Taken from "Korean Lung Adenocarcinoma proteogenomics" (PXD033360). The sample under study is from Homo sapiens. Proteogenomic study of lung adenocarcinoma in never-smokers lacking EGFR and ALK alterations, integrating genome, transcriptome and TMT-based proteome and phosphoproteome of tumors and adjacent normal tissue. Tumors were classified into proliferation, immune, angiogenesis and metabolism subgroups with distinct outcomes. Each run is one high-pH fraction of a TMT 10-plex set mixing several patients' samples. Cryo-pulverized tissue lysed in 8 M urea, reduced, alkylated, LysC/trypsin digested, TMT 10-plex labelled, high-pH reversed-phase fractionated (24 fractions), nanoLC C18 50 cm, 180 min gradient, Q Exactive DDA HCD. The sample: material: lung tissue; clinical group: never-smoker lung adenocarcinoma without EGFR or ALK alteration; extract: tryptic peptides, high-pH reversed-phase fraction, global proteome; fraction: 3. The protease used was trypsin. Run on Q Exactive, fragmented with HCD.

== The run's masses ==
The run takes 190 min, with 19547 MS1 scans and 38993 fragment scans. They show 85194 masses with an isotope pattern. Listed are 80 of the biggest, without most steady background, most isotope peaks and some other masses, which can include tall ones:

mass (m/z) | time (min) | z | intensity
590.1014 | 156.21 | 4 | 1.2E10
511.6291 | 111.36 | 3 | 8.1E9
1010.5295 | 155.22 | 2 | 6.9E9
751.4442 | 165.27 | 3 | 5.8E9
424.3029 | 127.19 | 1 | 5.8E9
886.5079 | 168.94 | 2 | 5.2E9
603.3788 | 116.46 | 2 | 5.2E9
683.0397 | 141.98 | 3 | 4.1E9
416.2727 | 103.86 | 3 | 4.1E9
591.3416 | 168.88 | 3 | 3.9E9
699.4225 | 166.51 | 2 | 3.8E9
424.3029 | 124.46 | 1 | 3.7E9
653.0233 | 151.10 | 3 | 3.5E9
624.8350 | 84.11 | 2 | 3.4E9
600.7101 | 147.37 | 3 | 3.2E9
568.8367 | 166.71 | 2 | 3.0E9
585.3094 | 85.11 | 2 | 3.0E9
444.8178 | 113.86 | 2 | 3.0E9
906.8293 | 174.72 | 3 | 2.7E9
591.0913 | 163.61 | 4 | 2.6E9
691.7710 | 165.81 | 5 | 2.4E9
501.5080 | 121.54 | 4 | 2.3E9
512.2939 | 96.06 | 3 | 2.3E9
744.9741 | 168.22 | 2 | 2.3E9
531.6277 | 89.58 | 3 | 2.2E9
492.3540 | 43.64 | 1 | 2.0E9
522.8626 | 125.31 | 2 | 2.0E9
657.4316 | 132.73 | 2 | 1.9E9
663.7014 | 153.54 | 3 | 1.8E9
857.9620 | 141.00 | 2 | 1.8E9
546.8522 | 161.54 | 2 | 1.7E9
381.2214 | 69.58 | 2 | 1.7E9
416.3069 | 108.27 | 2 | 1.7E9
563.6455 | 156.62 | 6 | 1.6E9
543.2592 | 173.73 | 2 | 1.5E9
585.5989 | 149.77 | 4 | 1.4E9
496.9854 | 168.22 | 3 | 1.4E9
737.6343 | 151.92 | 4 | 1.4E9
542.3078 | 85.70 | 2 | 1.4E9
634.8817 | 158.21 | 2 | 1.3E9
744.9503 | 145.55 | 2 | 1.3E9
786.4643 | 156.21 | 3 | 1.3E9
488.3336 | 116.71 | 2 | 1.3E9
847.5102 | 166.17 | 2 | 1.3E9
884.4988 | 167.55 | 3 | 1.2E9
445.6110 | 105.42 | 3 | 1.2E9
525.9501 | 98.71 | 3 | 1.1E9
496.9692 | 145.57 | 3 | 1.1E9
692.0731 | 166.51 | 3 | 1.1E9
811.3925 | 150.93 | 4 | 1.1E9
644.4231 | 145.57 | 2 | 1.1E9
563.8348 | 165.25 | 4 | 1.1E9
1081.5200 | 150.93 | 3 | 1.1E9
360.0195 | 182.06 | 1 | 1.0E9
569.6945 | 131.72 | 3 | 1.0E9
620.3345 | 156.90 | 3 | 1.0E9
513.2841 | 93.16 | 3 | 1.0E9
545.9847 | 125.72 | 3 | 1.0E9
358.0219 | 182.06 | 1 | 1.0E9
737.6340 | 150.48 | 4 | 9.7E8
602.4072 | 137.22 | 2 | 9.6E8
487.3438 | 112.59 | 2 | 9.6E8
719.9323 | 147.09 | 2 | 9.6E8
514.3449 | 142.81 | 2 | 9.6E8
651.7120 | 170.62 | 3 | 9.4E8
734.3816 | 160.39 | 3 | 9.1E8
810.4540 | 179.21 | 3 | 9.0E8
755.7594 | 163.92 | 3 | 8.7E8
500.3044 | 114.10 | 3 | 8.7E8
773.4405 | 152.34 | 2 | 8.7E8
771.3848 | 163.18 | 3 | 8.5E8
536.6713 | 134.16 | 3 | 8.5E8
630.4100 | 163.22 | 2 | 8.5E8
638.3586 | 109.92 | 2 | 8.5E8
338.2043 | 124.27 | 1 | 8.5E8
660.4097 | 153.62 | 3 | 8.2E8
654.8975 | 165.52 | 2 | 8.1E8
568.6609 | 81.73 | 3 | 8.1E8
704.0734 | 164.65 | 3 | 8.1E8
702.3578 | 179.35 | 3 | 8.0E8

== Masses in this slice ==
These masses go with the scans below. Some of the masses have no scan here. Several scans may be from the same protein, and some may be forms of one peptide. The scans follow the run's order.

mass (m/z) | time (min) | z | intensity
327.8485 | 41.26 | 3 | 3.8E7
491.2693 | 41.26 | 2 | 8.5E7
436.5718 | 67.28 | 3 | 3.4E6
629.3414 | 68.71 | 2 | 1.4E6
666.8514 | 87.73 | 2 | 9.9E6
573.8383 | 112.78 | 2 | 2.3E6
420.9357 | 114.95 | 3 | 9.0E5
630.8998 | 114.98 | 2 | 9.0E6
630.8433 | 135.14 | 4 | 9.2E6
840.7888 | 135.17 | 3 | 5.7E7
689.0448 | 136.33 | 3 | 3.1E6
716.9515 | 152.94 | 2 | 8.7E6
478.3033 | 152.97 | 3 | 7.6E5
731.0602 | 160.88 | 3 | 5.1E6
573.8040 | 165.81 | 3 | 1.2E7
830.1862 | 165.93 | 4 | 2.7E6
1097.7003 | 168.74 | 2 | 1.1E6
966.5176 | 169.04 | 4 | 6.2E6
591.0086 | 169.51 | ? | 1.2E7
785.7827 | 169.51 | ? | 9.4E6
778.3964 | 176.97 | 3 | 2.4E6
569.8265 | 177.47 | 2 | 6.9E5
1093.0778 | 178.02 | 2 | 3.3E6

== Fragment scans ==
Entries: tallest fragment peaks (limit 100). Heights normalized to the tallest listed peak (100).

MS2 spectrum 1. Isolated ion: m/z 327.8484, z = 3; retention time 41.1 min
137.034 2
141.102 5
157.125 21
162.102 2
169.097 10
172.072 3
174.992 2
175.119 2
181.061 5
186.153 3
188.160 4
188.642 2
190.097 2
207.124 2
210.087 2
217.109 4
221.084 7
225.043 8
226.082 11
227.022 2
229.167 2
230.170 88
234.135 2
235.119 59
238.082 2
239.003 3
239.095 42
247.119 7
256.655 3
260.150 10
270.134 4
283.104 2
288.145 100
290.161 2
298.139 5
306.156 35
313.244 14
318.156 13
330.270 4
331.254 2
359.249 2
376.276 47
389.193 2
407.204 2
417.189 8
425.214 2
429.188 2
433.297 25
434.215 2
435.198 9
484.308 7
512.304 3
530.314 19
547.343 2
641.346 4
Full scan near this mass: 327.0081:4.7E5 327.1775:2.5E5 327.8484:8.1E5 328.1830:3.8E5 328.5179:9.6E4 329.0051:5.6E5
Rank 1: HPAENGK(+229.16)
Estimated confidence: highly likely, 95%
Other contenders: none
Identified fragments:
288.145 → b_3-H2O
230.170 → whole tag
235.119 → b_2
376.276 → y_1
306.156 → b_3
433.297 → y_2
530.314 → y_3-NH3
169.097 → PA internal
435.198 → b_4
417.189 → b_4-H2O
141.102 → PA-CO internal
298.139 → PAE internal
217.109 → b_2-H2O
172.072 → NG internal
207.124 → a_2
188.642 → y_1^2
359.249 → y_1-NH3
407.204 → a_4
547.343 → y_3

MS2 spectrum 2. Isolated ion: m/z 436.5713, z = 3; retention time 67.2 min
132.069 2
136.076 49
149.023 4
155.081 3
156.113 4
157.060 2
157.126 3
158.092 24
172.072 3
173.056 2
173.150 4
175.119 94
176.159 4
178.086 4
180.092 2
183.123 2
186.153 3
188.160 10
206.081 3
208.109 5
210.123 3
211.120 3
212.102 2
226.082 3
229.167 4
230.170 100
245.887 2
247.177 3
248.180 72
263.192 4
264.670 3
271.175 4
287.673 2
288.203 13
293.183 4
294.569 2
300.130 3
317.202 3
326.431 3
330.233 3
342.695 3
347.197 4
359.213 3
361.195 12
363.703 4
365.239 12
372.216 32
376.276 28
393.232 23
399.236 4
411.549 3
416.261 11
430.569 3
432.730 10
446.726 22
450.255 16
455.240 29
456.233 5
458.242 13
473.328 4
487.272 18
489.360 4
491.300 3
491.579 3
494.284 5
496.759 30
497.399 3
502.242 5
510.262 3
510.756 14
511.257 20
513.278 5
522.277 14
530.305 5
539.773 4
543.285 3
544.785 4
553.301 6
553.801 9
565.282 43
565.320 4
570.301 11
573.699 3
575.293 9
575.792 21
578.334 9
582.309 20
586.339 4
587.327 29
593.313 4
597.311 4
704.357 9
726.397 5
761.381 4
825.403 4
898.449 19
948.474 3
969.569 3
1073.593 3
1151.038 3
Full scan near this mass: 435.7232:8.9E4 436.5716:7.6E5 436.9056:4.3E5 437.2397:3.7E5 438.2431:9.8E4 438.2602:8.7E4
Rank 1: (+229.16)-YGDRGNQLR
Estimated confidence: almost certain, 99%
Other contenders: none
Identified fragments:
230.170 → whole tag
175.119 → y_1
136.076 → Y immonium
565.282 → b_3
372.216 → y_6^2
587.327 → y_5
158.092 → y_1-NH3
393.232 → b_1
446.726 → b_6^2
898.449 → y_8-NH3
450.255 → b_2
510.756 → b_7^2
288.203 → y_2
458.242 → y_8^2
361.195 → b_4^2
365.239 → a_1
570.301 → y_5-NH3
416.261 → y_3
704.357 → b_4-NH3
456.233 → RGNQ internal
530.305 → y_4
726.397 → y_6-NH3
513.278 → y_4-NH3
502.242 → b_7-NH3^2
399.236 → y_3-NH3
761.381 → b_5-NH3
271.175 → y_2-NH3
363.703 → y_6-NH3^2
172.072 → GN internal
430.569 → precursor-H2O^3
300.130 → GNQ internal
173.056 → GD internal

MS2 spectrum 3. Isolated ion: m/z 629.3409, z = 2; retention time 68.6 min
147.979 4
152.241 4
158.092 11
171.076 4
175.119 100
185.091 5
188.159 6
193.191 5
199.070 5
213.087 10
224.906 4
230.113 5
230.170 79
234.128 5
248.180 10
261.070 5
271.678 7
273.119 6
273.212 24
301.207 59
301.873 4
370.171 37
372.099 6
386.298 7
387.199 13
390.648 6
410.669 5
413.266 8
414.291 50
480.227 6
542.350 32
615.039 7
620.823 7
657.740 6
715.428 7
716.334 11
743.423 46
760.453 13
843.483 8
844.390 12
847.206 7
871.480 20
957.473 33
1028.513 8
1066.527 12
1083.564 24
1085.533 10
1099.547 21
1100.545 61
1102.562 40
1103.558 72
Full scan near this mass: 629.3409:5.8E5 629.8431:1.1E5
Rank 1: (+229.16)-AIQSNQPDR
Estimated confidence: almost certain, 99%
Other contenders: none
Identified fragments:
175.119 → y_1
230.170 → whole tag
301.207 → b_1
414.291 → b_2
743.423 → b_5
370.171 → y_3-NH3
957.473 → y_8
542.350 → b_3
1083.564 → b_8
273.212 → a_1
871.480 → b_6
387.199 → y_3
844.390 → y_7
1066.527 → b_8-NH3
158.092 → y_1-NH3
716.334 → y_6
213.087 → PD internal
843.483 → a_6
386.298 → a_2
715.428 → a_5
620.823 → precursor-NH3^2
273.119 → y_2-NH3
185.091 → PD-CO internal

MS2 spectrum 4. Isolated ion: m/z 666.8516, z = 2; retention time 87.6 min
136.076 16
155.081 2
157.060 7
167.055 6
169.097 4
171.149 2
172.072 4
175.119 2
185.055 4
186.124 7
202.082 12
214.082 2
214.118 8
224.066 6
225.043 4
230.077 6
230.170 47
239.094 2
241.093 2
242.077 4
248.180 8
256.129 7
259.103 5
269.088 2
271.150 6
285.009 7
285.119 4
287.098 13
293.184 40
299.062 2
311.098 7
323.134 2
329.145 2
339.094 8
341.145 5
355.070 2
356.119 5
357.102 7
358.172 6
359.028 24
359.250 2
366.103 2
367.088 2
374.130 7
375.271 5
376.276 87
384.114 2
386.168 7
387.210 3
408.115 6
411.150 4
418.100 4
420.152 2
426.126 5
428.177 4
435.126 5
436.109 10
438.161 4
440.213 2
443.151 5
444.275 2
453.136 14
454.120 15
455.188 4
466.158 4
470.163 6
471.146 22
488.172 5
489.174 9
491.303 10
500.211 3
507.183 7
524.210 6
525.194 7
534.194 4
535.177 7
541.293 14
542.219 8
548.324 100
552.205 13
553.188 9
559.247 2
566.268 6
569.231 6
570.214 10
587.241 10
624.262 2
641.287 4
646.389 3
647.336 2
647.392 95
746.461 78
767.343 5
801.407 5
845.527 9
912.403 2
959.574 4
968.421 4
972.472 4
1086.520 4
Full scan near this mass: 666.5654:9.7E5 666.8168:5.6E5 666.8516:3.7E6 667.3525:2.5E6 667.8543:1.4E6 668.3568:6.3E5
Rank 1: SNGDNVVVGDK(+229.16)
Estimated confidence: almost certain, 99%
Other contenders: none
Identified fragments:
548.324 → y_3
647.392 → y_4
376.276 → y_1
746.461 → y_5
230.170 → whole tag
471.146 → b_5-NH3
287.098 → NGD internal
202.082 → b_2
570.214 → b_6-NH3
587.241 → b_6
491.303 → y_2
845.527 → y_6
214.118 → NV internal
357.102 → b_4-NH3
386.168 → GDNV internal
186.124 → NV-CO internal
374.130 → b_4
230.077 → DN internal
470.163 → b_5-H2O
569.231 → b_6-H2O
356.119 → b_4-H2O
259.103 → b_3
488.172 → b_5
242.077 → b_3-NH3
172.072 → NG internal
185.055 → b_2-NH3
959.574 → y_7
241.093 → b_3-H2O
559.247 → a_6
359.250 → y_1-NH3
329.145 → DNV internal

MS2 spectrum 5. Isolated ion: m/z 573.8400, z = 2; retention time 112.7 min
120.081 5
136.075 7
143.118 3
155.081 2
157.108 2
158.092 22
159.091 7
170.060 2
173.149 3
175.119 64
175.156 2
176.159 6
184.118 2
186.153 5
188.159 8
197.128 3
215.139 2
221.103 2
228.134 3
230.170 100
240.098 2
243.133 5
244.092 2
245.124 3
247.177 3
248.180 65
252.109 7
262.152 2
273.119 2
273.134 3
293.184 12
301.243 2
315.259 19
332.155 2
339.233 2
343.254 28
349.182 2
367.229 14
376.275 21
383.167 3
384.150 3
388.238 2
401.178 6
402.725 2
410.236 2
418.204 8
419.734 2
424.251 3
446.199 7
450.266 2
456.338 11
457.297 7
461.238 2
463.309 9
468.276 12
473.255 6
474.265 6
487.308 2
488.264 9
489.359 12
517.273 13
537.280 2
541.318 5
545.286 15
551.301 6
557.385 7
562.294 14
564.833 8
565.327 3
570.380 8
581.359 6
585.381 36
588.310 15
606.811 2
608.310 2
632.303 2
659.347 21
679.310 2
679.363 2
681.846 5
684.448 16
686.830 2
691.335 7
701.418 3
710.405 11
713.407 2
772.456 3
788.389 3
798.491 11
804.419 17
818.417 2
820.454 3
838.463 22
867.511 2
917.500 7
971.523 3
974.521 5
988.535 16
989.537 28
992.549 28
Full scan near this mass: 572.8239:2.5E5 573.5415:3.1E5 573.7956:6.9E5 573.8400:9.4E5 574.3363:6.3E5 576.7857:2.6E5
Rank 1: (+229.16)-LLEVNSSR
Estimated confidence: almost certain, 99%
Other contenders: none
Identified fragments:
230.170 → whole tag
175.119 → y_1
585.381 → b_3
343.254 → b_1
158.092 → y_1-NH3
315.259 → a_1
804.419 → y_7
684.448 → b_4
562.294 → y_5
456.338 → b_2
798.491 → b_5
564.833 → precursor-H2O^2
691.335 → y_6
446.199 → y_4-NH3
557.385 → a_3
245.124 → y_2-NH3
565.327 → precursor-NH3^2
273.134 → y_5-NH3^2
157.108 → y_1-H2O
332.155 → y_3-NH3
867.511 → b_6-H2O
349.182 → y_3
262.152 → y_2

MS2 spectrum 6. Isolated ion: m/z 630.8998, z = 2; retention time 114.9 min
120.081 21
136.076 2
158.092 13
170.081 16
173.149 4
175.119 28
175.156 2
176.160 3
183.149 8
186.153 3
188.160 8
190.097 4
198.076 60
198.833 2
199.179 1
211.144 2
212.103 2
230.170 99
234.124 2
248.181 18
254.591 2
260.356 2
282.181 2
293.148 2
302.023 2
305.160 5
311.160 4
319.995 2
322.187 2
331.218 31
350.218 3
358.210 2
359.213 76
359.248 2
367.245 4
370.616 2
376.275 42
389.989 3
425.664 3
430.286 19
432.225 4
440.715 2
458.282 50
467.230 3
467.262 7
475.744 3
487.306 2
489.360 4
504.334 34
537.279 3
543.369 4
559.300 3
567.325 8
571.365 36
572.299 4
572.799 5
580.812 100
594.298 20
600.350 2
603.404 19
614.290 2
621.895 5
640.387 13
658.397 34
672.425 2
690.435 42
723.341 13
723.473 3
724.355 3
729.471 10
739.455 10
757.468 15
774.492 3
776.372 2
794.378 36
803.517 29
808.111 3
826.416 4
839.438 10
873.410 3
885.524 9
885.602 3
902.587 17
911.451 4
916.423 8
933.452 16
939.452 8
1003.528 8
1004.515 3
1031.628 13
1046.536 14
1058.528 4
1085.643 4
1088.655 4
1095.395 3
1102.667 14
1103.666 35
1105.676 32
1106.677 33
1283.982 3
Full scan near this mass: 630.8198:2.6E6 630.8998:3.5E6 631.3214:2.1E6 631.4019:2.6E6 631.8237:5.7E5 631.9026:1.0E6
Rank 1: (+229.16)-EVLSVQK(+229.16)
Estimated confidence: almost certain, 99%
Other contenders: none
Identified fragments:
230.170 → whole tag
359.213 → b_1
458.282 → b_2
376.275 → y_1
690.435 → y_4
571.365 → b_3
658.397 → b_4
504.334 → y_2
331.218 → a_1
803.517 → y_5
603.404 → y_3
430.286 → a_2
902.587 → y_6
757.468 → b_5
640.387 → b_4-H2O
739.455 → b_5-H2O
729.471 → a_5
885.524 → b_6
621.895 → precursor-H2O^2
543.369 → a_3
487.306 → y_2-NH3
672.425 → y_4-H2O
359.248 → y_1-NH3

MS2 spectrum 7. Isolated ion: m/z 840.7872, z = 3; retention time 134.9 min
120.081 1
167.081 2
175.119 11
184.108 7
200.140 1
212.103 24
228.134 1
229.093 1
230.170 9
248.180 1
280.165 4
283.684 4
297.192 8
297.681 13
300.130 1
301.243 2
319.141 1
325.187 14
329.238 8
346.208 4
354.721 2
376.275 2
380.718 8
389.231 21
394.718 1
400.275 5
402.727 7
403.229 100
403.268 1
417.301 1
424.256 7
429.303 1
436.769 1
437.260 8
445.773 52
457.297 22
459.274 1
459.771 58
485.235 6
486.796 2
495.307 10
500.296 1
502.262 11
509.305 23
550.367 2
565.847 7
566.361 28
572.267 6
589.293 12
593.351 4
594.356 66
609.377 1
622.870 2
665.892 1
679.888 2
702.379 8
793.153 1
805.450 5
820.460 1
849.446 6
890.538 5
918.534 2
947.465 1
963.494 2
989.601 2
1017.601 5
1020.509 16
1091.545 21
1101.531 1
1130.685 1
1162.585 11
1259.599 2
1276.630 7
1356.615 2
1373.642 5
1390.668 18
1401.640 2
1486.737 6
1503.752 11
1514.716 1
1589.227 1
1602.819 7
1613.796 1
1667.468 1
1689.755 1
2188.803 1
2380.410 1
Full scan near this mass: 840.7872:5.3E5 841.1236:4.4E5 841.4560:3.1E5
Rank 1: (+229.16)-VAGHPNIVINNAAGNFISPTER
Estimated confidence: almost certain, 99%
Other contenders: none
Identified fragments:
403.229 → b_6^2
594.356 → b_4
459.771 → b_7^2
566.361 → a_4
212.103 → PN internal
509.305 → b_8^2
457.297 → b_3
1091.545 → y_10
1390.668 → y_13
1020.509 → y_9
325.187 → PNI internal
297.681 → b_4^2
589.293 → y_5
502.262 → y_4
175.119 → y_1
1503.752 → y_14
1162.585 → y_11
230.170 → whole tag
329.238 → b_1
702.379 → y_6
1276.630 → y_12
184.108 → PN-CO internal
424.256 → PNIV internal
1602.819 → y_15
565.847 → b_9^2
849.446 → y_7
1486.737 → y_14-NH3
485.235 → y_4-NH3
572.267 → y_5-NH3
890.538 → a_7
805.450 → b_6
400.275 → b_2
1373.642 → y_13-NH3
1017.601 → b_8
346.208 → b_5^2
918.534 → b_7
679.888 → b_11^2
1259.599 → y_12-NH3
301.243 → a_1
963.494 → y_8
622.870 → b_10^2
120.081 → F immonium
228.134 → NI internal
394.718 → b_6-NH3^2
319.141 → GNF internal
1130.685 → b_9
300.130 → NNA internal
500.296 → b_8-H2O^2
229.093 → NN internal
429.303 → a_3
200.140 → NI-CO internal

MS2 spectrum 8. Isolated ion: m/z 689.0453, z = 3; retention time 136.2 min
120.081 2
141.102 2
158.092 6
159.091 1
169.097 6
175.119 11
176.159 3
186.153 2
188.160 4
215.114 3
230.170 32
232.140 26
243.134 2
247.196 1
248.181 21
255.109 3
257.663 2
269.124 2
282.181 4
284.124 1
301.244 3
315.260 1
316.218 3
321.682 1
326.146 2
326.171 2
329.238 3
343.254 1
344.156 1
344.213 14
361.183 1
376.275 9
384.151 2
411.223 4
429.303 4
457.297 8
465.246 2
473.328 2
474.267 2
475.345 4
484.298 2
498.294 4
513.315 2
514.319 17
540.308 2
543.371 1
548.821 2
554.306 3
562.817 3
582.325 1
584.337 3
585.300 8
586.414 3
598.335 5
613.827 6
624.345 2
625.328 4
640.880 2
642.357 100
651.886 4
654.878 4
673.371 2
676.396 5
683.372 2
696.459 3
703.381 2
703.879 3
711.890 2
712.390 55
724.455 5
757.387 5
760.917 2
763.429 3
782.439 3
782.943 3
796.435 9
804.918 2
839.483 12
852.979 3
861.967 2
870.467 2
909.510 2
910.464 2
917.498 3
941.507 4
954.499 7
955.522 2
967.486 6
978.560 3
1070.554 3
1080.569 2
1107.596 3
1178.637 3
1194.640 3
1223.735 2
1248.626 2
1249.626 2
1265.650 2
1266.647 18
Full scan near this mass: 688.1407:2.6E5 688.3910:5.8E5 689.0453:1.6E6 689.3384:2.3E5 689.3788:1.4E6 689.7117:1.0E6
Rank 1: (+229.16)-NLGPLDREAIDPALEGR
Estimated confidence: almost certain, 99%
Other contenders: none
Identified fragments:
642.357 → y_6
712.390 → b_11^2
230.170 → whole tag
232.140 → y_2
514.319 → b_3
344.213 → b_1
839.483 → b_6
175.119 → y_1
796.435 → b_13^2
457.297 → b_2
158.092 → y_1-NH3
169.097 → PA internal
613.827 → y_11^2
724.455 → b_5
598.335 → b_9^2
757.387 → y_7
429.303 → a_2
411.223 → PALE internal
498.294 → b_7^2
282.181 → PAL internal
654.878 → b_10^2
625.328 → y_6-NH3
941.507 → y_9
215.114 → y_2-NH3
852.979 → b_14^2
562.817 → b_8^2
554.306 → b_8-NH3^2
1107.596 → b_8-NH3
1070.554 → y_10
917.498 → b_15^2
316.218 → a_1
978.560 → b_7-NH3
696.459 → a_5
703.879 → b_11-NH3^2
1178.637 → b_9-NH3
870.467 → y_8
243.134 → LE internal
474.267 → y_4
760.917 → b_12^2
804.918 → y_15^2
624.345 → y_6-H2O
683.372 → precursor-NH3^3
141.102 → PA-CO internal
703.381 → b_11-H2O^2
326.171 → PLD internal
344.156 → y_3-NH3
321.682 → y_6^2
284.124 → DPA internal
361.183 → y_3

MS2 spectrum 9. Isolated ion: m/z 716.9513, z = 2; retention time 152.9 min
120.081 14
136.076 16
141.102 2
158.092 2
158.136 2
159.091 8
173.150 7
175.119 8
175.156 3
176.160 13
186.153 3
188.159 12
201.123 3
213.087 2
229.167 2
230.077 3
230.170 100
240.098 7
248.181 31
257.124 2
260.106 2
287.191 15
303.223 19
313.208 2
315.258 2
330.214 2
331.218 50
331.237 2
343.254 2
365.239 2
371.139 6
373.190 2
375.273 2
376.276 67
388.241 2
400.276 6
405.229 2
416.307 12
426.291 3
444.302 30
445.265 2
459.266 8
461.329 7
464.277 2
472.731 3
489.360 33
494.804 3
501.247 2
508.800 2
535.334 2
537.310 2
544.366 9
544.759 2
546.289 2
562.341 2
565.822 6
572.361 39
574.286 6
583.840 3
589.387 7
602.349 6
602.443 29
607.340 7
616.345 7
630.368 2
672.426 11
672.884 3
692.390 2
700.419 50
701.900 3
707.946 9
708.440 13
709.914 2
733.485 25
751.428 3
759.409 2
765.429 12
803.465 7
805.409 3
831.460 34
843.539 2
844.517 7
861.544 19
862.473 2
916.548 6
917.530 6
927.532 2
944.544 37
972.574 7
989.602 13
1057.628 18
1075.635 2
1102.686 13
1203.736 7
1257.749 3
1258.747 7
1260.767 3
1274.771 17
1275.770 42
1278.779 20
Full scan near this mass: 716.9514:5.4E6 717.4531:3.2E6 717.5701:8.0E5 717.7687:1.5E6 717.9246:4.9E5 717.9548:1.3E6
Rank 1: (+229.16)-TLQQMLLK(+229.16)
Estimated confidence: almost certain, 99%
Other contenders: none
Identified fragments:
230.170 → whole tag
376.276 → y_1
331.218 → b_1
700.419 → b_4
572.361 → b_3
944.544 → b_6
831.460 → b_5
489.360 → y_2
444.302 → b_2
602.443 → y_3
733.485 → y_4
303.223 → a_1
861.544 → y_5
1057.628 → b_7
708.440 → precursor-NH3^2
989.602 → y_6
1102.686 → y_7
416.307 → a_2
672.426 → a_4
707.946 → precursor-H2O^2
544.366 → a_3
844.517 → y_5-NH3
803.465 → a_5
972.574 → y_6-NH3
916.548 → a_6
426.291 → b_2-H2O
260.106 → QM internal
501.247 → LQQM internal
257.124 → QQ internal
373.190 → QML internal

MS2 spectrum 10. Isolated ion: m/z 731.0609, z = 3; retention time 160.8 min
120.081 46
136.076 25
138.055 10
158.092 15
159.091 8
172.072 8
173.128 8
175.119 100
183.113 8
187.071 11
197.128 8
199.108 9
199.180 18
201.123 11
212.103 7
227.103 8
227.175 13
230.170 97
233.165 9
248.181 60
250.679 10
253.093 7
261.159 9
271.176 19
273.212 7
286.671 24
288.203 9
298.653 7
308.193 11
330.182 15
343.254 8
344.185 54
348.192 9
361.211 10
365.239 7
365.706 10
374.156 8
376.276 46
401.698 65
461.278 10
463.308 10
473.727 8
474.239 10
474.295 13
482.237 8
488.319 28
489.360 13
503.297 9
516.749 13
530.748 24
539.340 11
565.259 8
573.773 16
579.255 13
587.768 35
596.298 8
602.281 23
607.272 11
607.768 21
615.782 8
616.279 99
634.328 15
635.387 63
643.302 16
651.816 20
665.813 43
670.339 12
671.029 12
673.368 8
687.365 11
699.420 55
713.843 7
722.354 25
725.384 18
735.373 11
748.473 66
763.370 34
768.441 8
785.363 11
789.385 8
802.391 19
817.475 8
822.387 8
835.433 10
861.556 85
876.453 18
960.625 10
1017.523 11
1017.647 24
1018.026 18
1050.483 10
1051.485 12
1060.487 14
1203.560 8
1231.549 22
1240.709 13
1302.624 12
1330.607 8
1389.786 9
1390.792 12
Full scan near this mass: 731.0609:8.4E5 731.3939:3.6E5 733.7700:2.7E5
Rank 1: (+229.16)-ARDDDSGNNGVILFSILR
Estimated confidence: almost certain, 99%
Other contenders: none
Identified fragments:
175.119 → y_1
616.279 → b_10^2
230.170 → whole tag
861.556 → y_7
748.473 → y_6
401.698 → b_5^2
635.387 → y_5
344.185 → b_4^2
120.081 → F immonium
665.813 → b_11^2
587.768 → b_9^2
488.319 → y_4
722.354 → b_12^2
1017.647 → y_9
286.671 → b_3^2
530.748 → b_8^2
1231.549 → b_10
607.768 → b_10-NH3^2
271.176 → y_2-NH3
802.391 → b_5
725.384 → precursor-NH3^3
199.180 → IL-CO internal
330.182 → LFS-H2O internal
158.092 → y_1-NH3
1060.487 → b_8
579.255 → b_9-NH3^2
227.175 → IL internal
1390.792 → y_13 M+1
670.339 → b_4-NH3
687.365 → b_4
201.123 → SI internal
785.363 → b_5-NH3
607.272 → b_10-H2O^2
960.625 → y_8
461.278 → ILFS internal
233.165 → LF-CO internal
1389.786 → y_13
288.203 → y_2
348.192 → LFS internal
261.159 → LF internal
172.072 → GN internal
1203.560 → a_10
173.128 → SI-CO internal
473.727 → b_7^2
183.113 → SI-H2O internal
273.212 → a_1
713.843 → b_12-NH3^2

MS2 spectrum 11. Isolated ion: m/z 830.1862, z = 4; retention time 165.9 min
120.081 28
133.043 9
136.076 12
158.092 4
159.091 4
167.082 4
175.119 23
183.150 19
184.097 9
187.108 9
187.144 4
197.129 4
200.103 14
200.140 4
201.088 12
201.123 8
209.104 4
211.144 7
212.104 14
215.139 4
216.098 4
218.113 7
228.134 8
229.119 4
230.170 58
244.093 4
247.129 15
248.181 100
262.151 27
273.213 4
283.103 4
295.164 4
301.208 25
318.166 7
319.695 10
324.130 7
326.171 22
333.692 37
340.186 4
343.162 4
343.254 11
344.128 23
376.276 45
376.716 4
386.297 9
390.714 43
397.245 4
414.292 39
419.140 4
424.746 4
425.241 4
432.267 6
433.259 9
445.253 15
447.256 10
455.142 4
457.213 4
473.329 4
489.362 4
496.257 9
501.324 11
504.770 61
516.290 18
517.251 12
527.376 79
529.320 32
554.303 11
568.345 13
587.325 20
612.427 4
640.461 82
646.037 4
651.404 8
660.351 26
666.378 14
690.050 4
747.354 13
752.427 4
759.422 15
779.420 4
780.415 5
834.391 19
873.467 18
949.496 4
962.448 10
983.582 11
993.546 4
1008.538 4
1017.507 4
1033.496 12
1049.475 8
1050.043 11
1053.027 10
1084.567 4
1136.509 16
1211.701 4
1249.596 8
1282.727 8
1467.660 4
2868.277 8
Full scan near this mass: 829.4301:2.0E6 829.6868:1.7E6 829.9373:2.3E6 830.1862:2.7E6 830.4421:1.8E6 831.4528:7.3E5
Rank 1: (+229.16)-GRAILLPM(+15.99)DLDAHISSMLSSGASC(+57.02)AAAAQR selected as M+2
Estimated confidence: more likely than not, 80%
Other contenders: (+229.16)-GRAILLPMDLDAHISSM(+15.99)LSSGASC(+57.02)AAAAQR selected as M+2 (less likely, 5%)
Localization is not certain.
Identified fragments, assuming the first:
230.170 → whole tag
175.119 → y_1
587.325 → y_6
834.391 → y_8
516.290 → y_5
1136.509 → y_12
445.253 → y_4
747.354 → y_7
962.448 → y_10
133.043 → C(cam) immonium
1049.475 → y_11
1249.596 → y_13
158.092 → y_1-NH3
1467.660 → y_15

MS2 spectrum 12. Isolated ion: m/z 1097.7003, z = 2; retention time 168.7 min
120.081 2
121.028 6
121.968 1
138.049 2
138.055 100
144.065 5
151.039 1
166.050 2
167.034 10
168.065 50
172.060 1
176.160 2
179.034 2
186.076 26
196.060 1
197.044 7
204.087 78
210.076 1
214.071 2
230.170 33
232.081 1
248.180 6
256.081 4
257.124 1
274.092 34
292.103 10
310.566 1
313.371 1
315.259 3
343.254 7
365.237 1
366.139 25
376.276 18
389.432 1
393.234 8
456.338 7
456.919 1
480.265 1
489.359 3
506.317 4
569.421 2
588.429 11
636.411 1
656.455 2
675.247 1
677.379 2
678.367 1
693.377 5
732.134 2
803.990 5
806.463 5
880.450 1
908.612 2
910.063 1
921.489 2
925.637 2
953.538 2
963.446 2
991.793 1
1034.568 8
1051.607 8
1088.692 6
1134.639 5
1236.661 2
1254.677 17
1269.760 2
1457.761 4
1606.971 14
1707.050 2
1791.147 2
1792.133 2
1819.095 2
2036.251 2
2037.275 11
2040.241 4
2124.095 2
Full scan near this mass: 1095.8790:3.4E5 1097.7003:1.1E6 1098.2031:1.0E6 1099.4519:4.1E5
Rank 1: (+229.16)-ILISLRPQELVDVIK(+229.16)
Estimated confidence: highly likely, 90%
Other contenders: none
Identified fragments:
230.170 → whole tag
376.276 → y_1
1606.971 → b_12
588.429 → y_3
456.338 → b_2
343.254 → b_1
1088.692 → precursor-H2O^2
803.990 → b_12^2
489.359 → y_2
315.259 → a_1
1269.760 → y_9
569.421 → b_3
908.612 → b_6-NH3
656.455 → b_4
925.637 → b_6
910.063 → b_14^2

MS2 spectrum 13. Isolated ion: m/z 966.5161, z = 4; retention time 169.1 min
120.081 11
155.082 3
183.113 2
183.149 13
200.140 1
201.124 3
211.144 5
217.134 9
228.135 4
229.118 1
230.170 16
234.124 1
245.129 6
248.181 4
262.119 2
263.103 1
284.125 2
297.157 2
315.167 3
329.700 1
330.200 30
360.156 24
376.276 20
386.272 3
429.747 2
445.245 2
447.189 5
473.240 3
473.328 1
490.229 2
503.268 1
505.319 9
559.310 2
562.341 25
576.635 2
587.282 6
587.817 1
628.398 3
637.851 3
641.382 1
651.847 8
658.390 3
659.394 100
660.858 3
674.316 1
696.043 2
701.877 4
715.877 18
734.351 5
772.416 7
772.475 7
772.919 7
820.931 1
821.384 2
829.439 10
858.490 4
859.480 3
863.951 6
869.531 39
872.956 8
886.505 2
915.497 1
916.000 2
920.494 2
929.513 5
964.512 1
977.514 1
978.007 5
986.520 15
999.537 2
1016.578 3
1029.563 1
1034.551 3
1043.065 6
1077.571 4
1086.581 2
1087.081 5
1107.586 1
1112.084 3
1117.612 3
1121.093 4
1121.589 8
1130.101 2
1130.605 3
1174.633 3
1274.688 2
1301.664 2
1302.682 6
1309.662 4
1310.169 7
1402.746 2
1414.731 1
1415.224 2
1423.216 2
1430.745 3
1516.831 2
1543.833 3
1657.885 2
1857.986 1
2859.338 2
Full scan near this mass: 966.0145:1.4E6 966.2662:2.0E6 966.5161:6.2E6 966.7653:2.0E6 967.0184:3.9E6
Rank 1: (+229.16)-RLETEASTGQQLNSLNLSSPFDLNFPLPGEK(+229.16) selected as M+2
Estimated confidence: highly likely, 95%
Other contenders: none
Identified fragments:
659.394 → y_4
869.531 → y_6
330.200 → y_4^2
562.341 → y_3
360.156 → PFD internal
376.276 → y_1
715.877 → b_11^2
230.170 → whole tag
986.520 → b_16^2
183.149 → PL-CO internal
120.081 → F immonium
829.439 → b_13^2
505.319 → y_2
217.134 → PF-CO internal
1121.589 → b_19-NH3^2
872.956 → b_14^2
651.847 → b_10^2
772.475 → y_5
772.919 → b_12^2 M+1
1310.169 → b_22^2 M+1
772.416 → b_12^2
587.282 → PFDLN internal
245.129 → PF internal
1043.065 → b_17^2
863.951 → b_14-H2O^2
1302.682 → b_10
447.189 → SPFD internal
1087.081 → b_18^2 M+1
211.144 → PL internal
734.351 → PFDLNF internal
978.007 → b_16-NH3^2
858.490 → b_5
228.135 → LN internal
1121.093 → b_19-H2O^2
1309.662 → b_22^2
1077.571 → b_18-H2O^2
201.124 → SL internal
315.167 → LNS internal
386.272 → b_1
1034.551 → b_17-NH3^2
1130.605 → b_19^2 M+1
628.398 → b_3
1174.633 → b_9
155.082 → PG internal
473.240 → PFDL internal
1543.833 → b_12
1117.612 → b_8
1430.745 → b_11
1402.746 → a_11
999.537 → b_7-NH3
284.125 → PGE internal
297.157 → LNS-H2O internal
1274.688 → a_10
429.747 → b_5^2
262.119 → NF internal
1086.581 → b_18^2
490.229 → FDLN internal
1415.224 → b_24-NH3^2 M+1
183.113 → SL-H2O internal
920.494 → b_15-H2O^2
1657.885 → b_13
559.310 → b_8^2
1130.101 → b_19^2
234.124 → NF-CO internal
977.514 → b_16-H2O^2
229.118 → DL internal
263.103 → FD internal
1414.731 → b_24-NH3^2
820.931 → b_13-NH3^2
587.817 → b_9^2
200.140 → LN-CO internal
641.382 → y_4-H2O
1857.986 → b_15

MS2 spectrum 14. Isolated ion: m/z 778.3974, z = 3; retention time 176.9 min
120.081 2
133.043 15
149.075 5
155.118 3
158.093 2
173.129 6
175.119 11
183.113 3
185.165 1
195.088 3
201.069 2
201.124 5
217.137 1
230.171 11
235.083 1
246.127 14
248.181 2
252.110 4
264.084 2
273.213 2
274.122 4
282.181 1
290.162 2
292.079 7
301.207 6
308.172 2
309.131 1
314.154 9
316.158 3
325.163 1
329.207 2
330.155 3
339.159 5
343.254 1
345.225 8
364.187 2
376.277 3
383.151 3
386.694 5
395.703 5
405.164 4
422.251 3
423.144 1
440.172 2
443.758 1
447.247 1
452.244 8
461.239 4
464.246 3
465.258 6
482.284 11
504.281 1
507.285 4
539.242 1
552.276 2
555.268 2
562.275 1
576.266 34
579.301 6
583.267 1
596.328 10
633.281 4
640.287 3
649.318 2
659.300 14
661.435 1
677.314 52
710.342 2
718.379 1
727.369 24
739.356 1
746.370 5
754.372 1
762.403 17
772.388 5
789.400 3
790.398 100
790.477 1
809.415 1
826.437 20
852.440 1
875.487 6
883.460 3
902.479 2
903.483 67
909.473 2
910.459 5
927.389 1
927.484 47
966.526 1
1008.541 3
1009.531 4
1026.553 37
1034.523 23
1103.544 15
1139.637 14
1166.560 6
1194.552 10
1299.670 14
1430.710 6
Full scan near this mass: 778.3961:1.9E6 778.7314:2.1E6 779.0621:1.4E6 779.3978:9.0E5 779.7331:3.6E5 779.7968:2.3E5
Rank 1: (+229.16)-AC(+57.02)DTLLMC(+57.02)IVTVMNHGLR
Estimated confidence: almost certain, 99%
Other contenders: none
Identified fragments:
790.398 → b_5
903.483 → b_6
677.314 → b_4
927.484 → y_8
1026.553 → y_9
576.266 → b_3
727.369 → y_6
1034.523 → b_7
826.437 → y_7
762.403 → a_5
133.043 → C(cam) immonium
1139.637 → y_10
659.300 → b_4-H2O
246.127 → C(+57.02)I-CO internal
1299.670 → y_11
230.171 → whole tag
482.284 → y_4
175.119 → y_1
596.328 → y_5
1194.552 → b_8
345.225 → y_3
292.079 → MC(+57.02) internal
465.258 → y_4-NH3
875.487 → a_6
1430.710 → y_12
173.129 → VT-CO internal
301.207 → b_1
579.301 → y_5-NH3
1166.560 → a_8
910.459 → y_8-NH3
201.124 → VT internal
405.164 → LMC(+57.02) internal
252.110 → NH internal
461.239 → b_2
274.122 → C(+57.02)I internal
1009.531 → y_9-NH3
195.088 → HG internal
383.151 → MNH internal
464.246 → y_8^2
183.113 → VT-H2O internal
1008.541 → y_9-H2O
710.342 → y_6-NH3
308.172 → HGL internal
440.172 → MNHG internal
273.213 → a_1
158.093 → y_1-NH3
909.473 → y_8-H2O
649.318 → a_4
264.084 → MC(+57.02)-CO internal
364.187 → y_6^2
309.131 → NHG internal
809.415 → y_7-NH3

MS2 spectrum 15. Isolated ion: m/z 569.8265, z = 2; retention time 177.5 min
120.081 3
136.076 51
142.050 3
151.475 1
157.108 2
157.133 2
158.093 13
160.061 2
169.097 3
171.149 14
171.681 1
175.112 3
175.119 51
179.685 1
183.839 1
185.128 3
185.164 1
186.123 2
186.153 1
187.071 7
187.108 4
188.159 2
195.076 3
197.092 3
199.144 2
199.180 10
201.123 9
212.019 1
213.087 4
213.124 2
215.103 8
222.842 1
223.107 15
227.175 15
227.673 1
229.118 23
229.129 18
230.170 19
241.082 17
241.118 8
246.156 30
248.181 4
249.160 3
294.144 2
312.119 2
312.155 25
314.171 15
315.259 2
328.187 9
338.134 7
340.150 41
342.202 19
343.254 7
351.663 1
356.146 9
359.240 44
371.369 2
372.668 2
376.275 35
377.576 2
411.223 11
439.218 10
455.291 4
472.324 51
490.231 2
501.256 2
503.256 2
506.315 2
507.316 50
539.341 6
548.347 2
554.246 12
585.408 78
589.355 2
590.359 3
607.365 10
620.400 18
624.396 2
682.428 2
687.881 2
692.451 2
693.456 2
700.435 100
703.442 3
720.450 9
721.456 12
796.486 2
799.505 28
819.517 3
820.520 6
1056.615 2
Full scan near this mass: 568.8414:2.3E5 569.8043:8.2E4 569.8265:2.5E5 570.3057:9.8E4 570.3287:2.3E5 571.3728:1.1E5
Rank 1: none found

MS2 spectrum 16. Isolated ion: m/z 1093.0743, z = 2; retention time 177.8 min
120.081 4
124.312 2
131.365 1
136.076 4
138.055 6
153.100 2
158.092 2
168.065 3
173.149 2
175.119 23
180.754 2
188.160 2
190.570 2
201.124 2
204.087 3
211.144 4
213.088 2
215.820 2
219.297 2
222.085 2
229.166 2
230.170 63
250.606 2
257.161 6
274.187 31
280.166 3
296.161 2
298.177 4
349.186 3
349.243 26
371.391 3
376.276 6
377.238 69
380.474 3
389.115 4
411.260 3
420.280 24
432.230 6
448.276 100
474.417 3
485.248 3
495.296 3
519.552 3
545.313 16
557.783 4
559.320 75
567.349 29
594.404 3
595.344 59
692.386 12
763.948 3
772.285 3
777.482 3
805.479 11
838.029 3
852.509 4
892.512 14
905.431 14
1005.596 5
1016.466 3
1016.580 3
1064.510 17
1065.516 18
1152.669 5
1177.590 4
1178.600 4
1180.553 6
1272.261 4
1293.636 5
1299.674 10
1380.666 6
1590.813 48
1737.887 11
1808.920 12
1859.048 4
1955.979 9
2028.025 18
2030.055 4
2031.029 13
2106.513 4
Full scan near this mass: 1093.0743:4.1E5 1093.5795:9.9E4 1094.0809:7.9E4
Rank 1: (+229.16)-FAFPLSLFQGSSDGVEVR
Estimated confidence: almost certain, 99%
Other contenders: none
Identified fragments:
448.276 → b_2
559.320 → y_5
377.238 → b_1
230.170 → whole tag
595.344 → b_3
1590.813 → y_15
274.187 → y_2
567.349 → a_3
349.243 → a_1
420.280 → a_2
175.119 → y_1
892.512 → b_6
905.431 → y_9
1808.920 → y_17
805.479 → b_5
1737.887 → y_16
1180.553 → y_11
257.161 → y_2-NH3
1380.666 → y_13
1152.669 → b_8
1005.596 → b_7
1293.636 → y_12
211.144 → PL internal
120.081 → F immonium
298.177 → PLS internal
777.482 → a_5
1016.466 → y_10-NH3
411.260 → PLSL internal
280.166 → PLS-H2O internal
201.124 → LS internal
158.092 → y_1-NH3

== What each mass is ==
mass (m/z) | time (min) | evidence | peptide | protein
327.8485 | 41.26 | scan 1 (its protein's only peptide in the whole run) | HPAENGK(+229.16) | B2M (rests on one peptide)
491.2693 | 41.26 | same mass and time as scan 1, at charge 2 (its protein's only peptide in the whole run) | HPAENGK(+229.16) | B2M (rests on one peptide)
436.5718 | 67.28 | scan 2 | (+229.16)-YGDRGNQLR | ITPR3
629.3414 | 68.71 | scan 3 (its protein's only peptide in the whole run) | (+229.16)-AIQSNQPDR | DNAJB12 (rests on one peptide)
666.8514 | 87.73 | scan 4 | SNGDNVVVGDK(+229.16) | ITPR3
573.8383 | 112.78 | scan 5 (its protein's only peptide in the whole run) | (+229.16)-LLEVNSSR | THTPA (rests on one peptide)
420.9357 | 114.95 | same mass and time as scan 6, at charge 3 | (+229.16)-EVLSVQK(+229.16) | RAI14
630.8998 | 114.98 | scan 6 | (+229.16)-EVLSVQK(+229.16) | RAI14
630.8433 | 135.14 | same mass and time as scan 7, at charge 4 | (+229.16)-VAGHPNIVINNAAGNFISPTER | DECR1
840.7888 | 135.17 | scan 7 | (+229.16)-VAGHPNIVINNAAGNFISPTER | DECR1
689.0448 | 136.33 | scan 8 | (+229.16)-NLGPLDREAIDPALEGR | CDHR2
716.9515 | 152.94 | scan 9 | (+229.16)-TLQQMLLK(+229.16) | ITPR3
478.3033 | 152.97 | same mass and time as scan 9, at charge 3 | (+229.16)-TLQQMLLK(+229.16) | ITPR3
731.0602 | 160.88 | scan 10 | (+229.16)-ARDDDSGNNGVILFSILR | CDHR2
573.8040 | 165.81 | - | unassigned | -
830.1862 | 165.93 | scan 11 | (+229.16)-GRAILLPM(+15.99)DLDAHISSMLSSGASC(+57.02)AAAAQR selected as M+2 (site uncertain) | ITPR3
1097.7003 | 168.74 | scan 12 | (+229.16)-ILISLRPQELVDVIK(+229.16) | ITPR3
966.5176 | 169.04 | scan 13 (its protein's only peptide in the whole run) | (+229.16)-RLETEASTGQQLNSLNLSSPFDLNFPLPGEK(+229.16) selected as M+2 | MCMBP (rests on one peptide)
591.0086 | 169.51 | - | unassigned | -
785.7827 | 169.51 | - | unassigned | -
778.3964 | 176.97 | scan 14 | (+229.16)-AC(+57.02)DTLLMC(+57.02)IVTVMNHGLR | ITPR3
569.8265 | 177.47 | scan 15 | unassigned | -
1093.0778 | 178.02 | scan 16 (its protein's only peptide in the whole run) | (+229.16)-FAFPLSLFQGSSDGVEVR | EIF2B5 (rests on one peptide)

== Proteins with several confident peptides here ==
- Scans 2, 4, 9, 11, 12 and 14: 6 peptides of Inositol 1,4,5-trisphosphate-gated calcium channel ITPR3 (ITPR3, Q14573). These scans cover residues 172-182, 1535-1564, 1668-1675, 1679-1687, 2016-2030 and 2454-2471 of its 2671 residues.
- Scans 8 and 10: 2 peptides of Cadherin-related family member 2 (CDHR2, Q9BYE9). These scans cover residues 644-660 and 953-970 of its 1310 residues.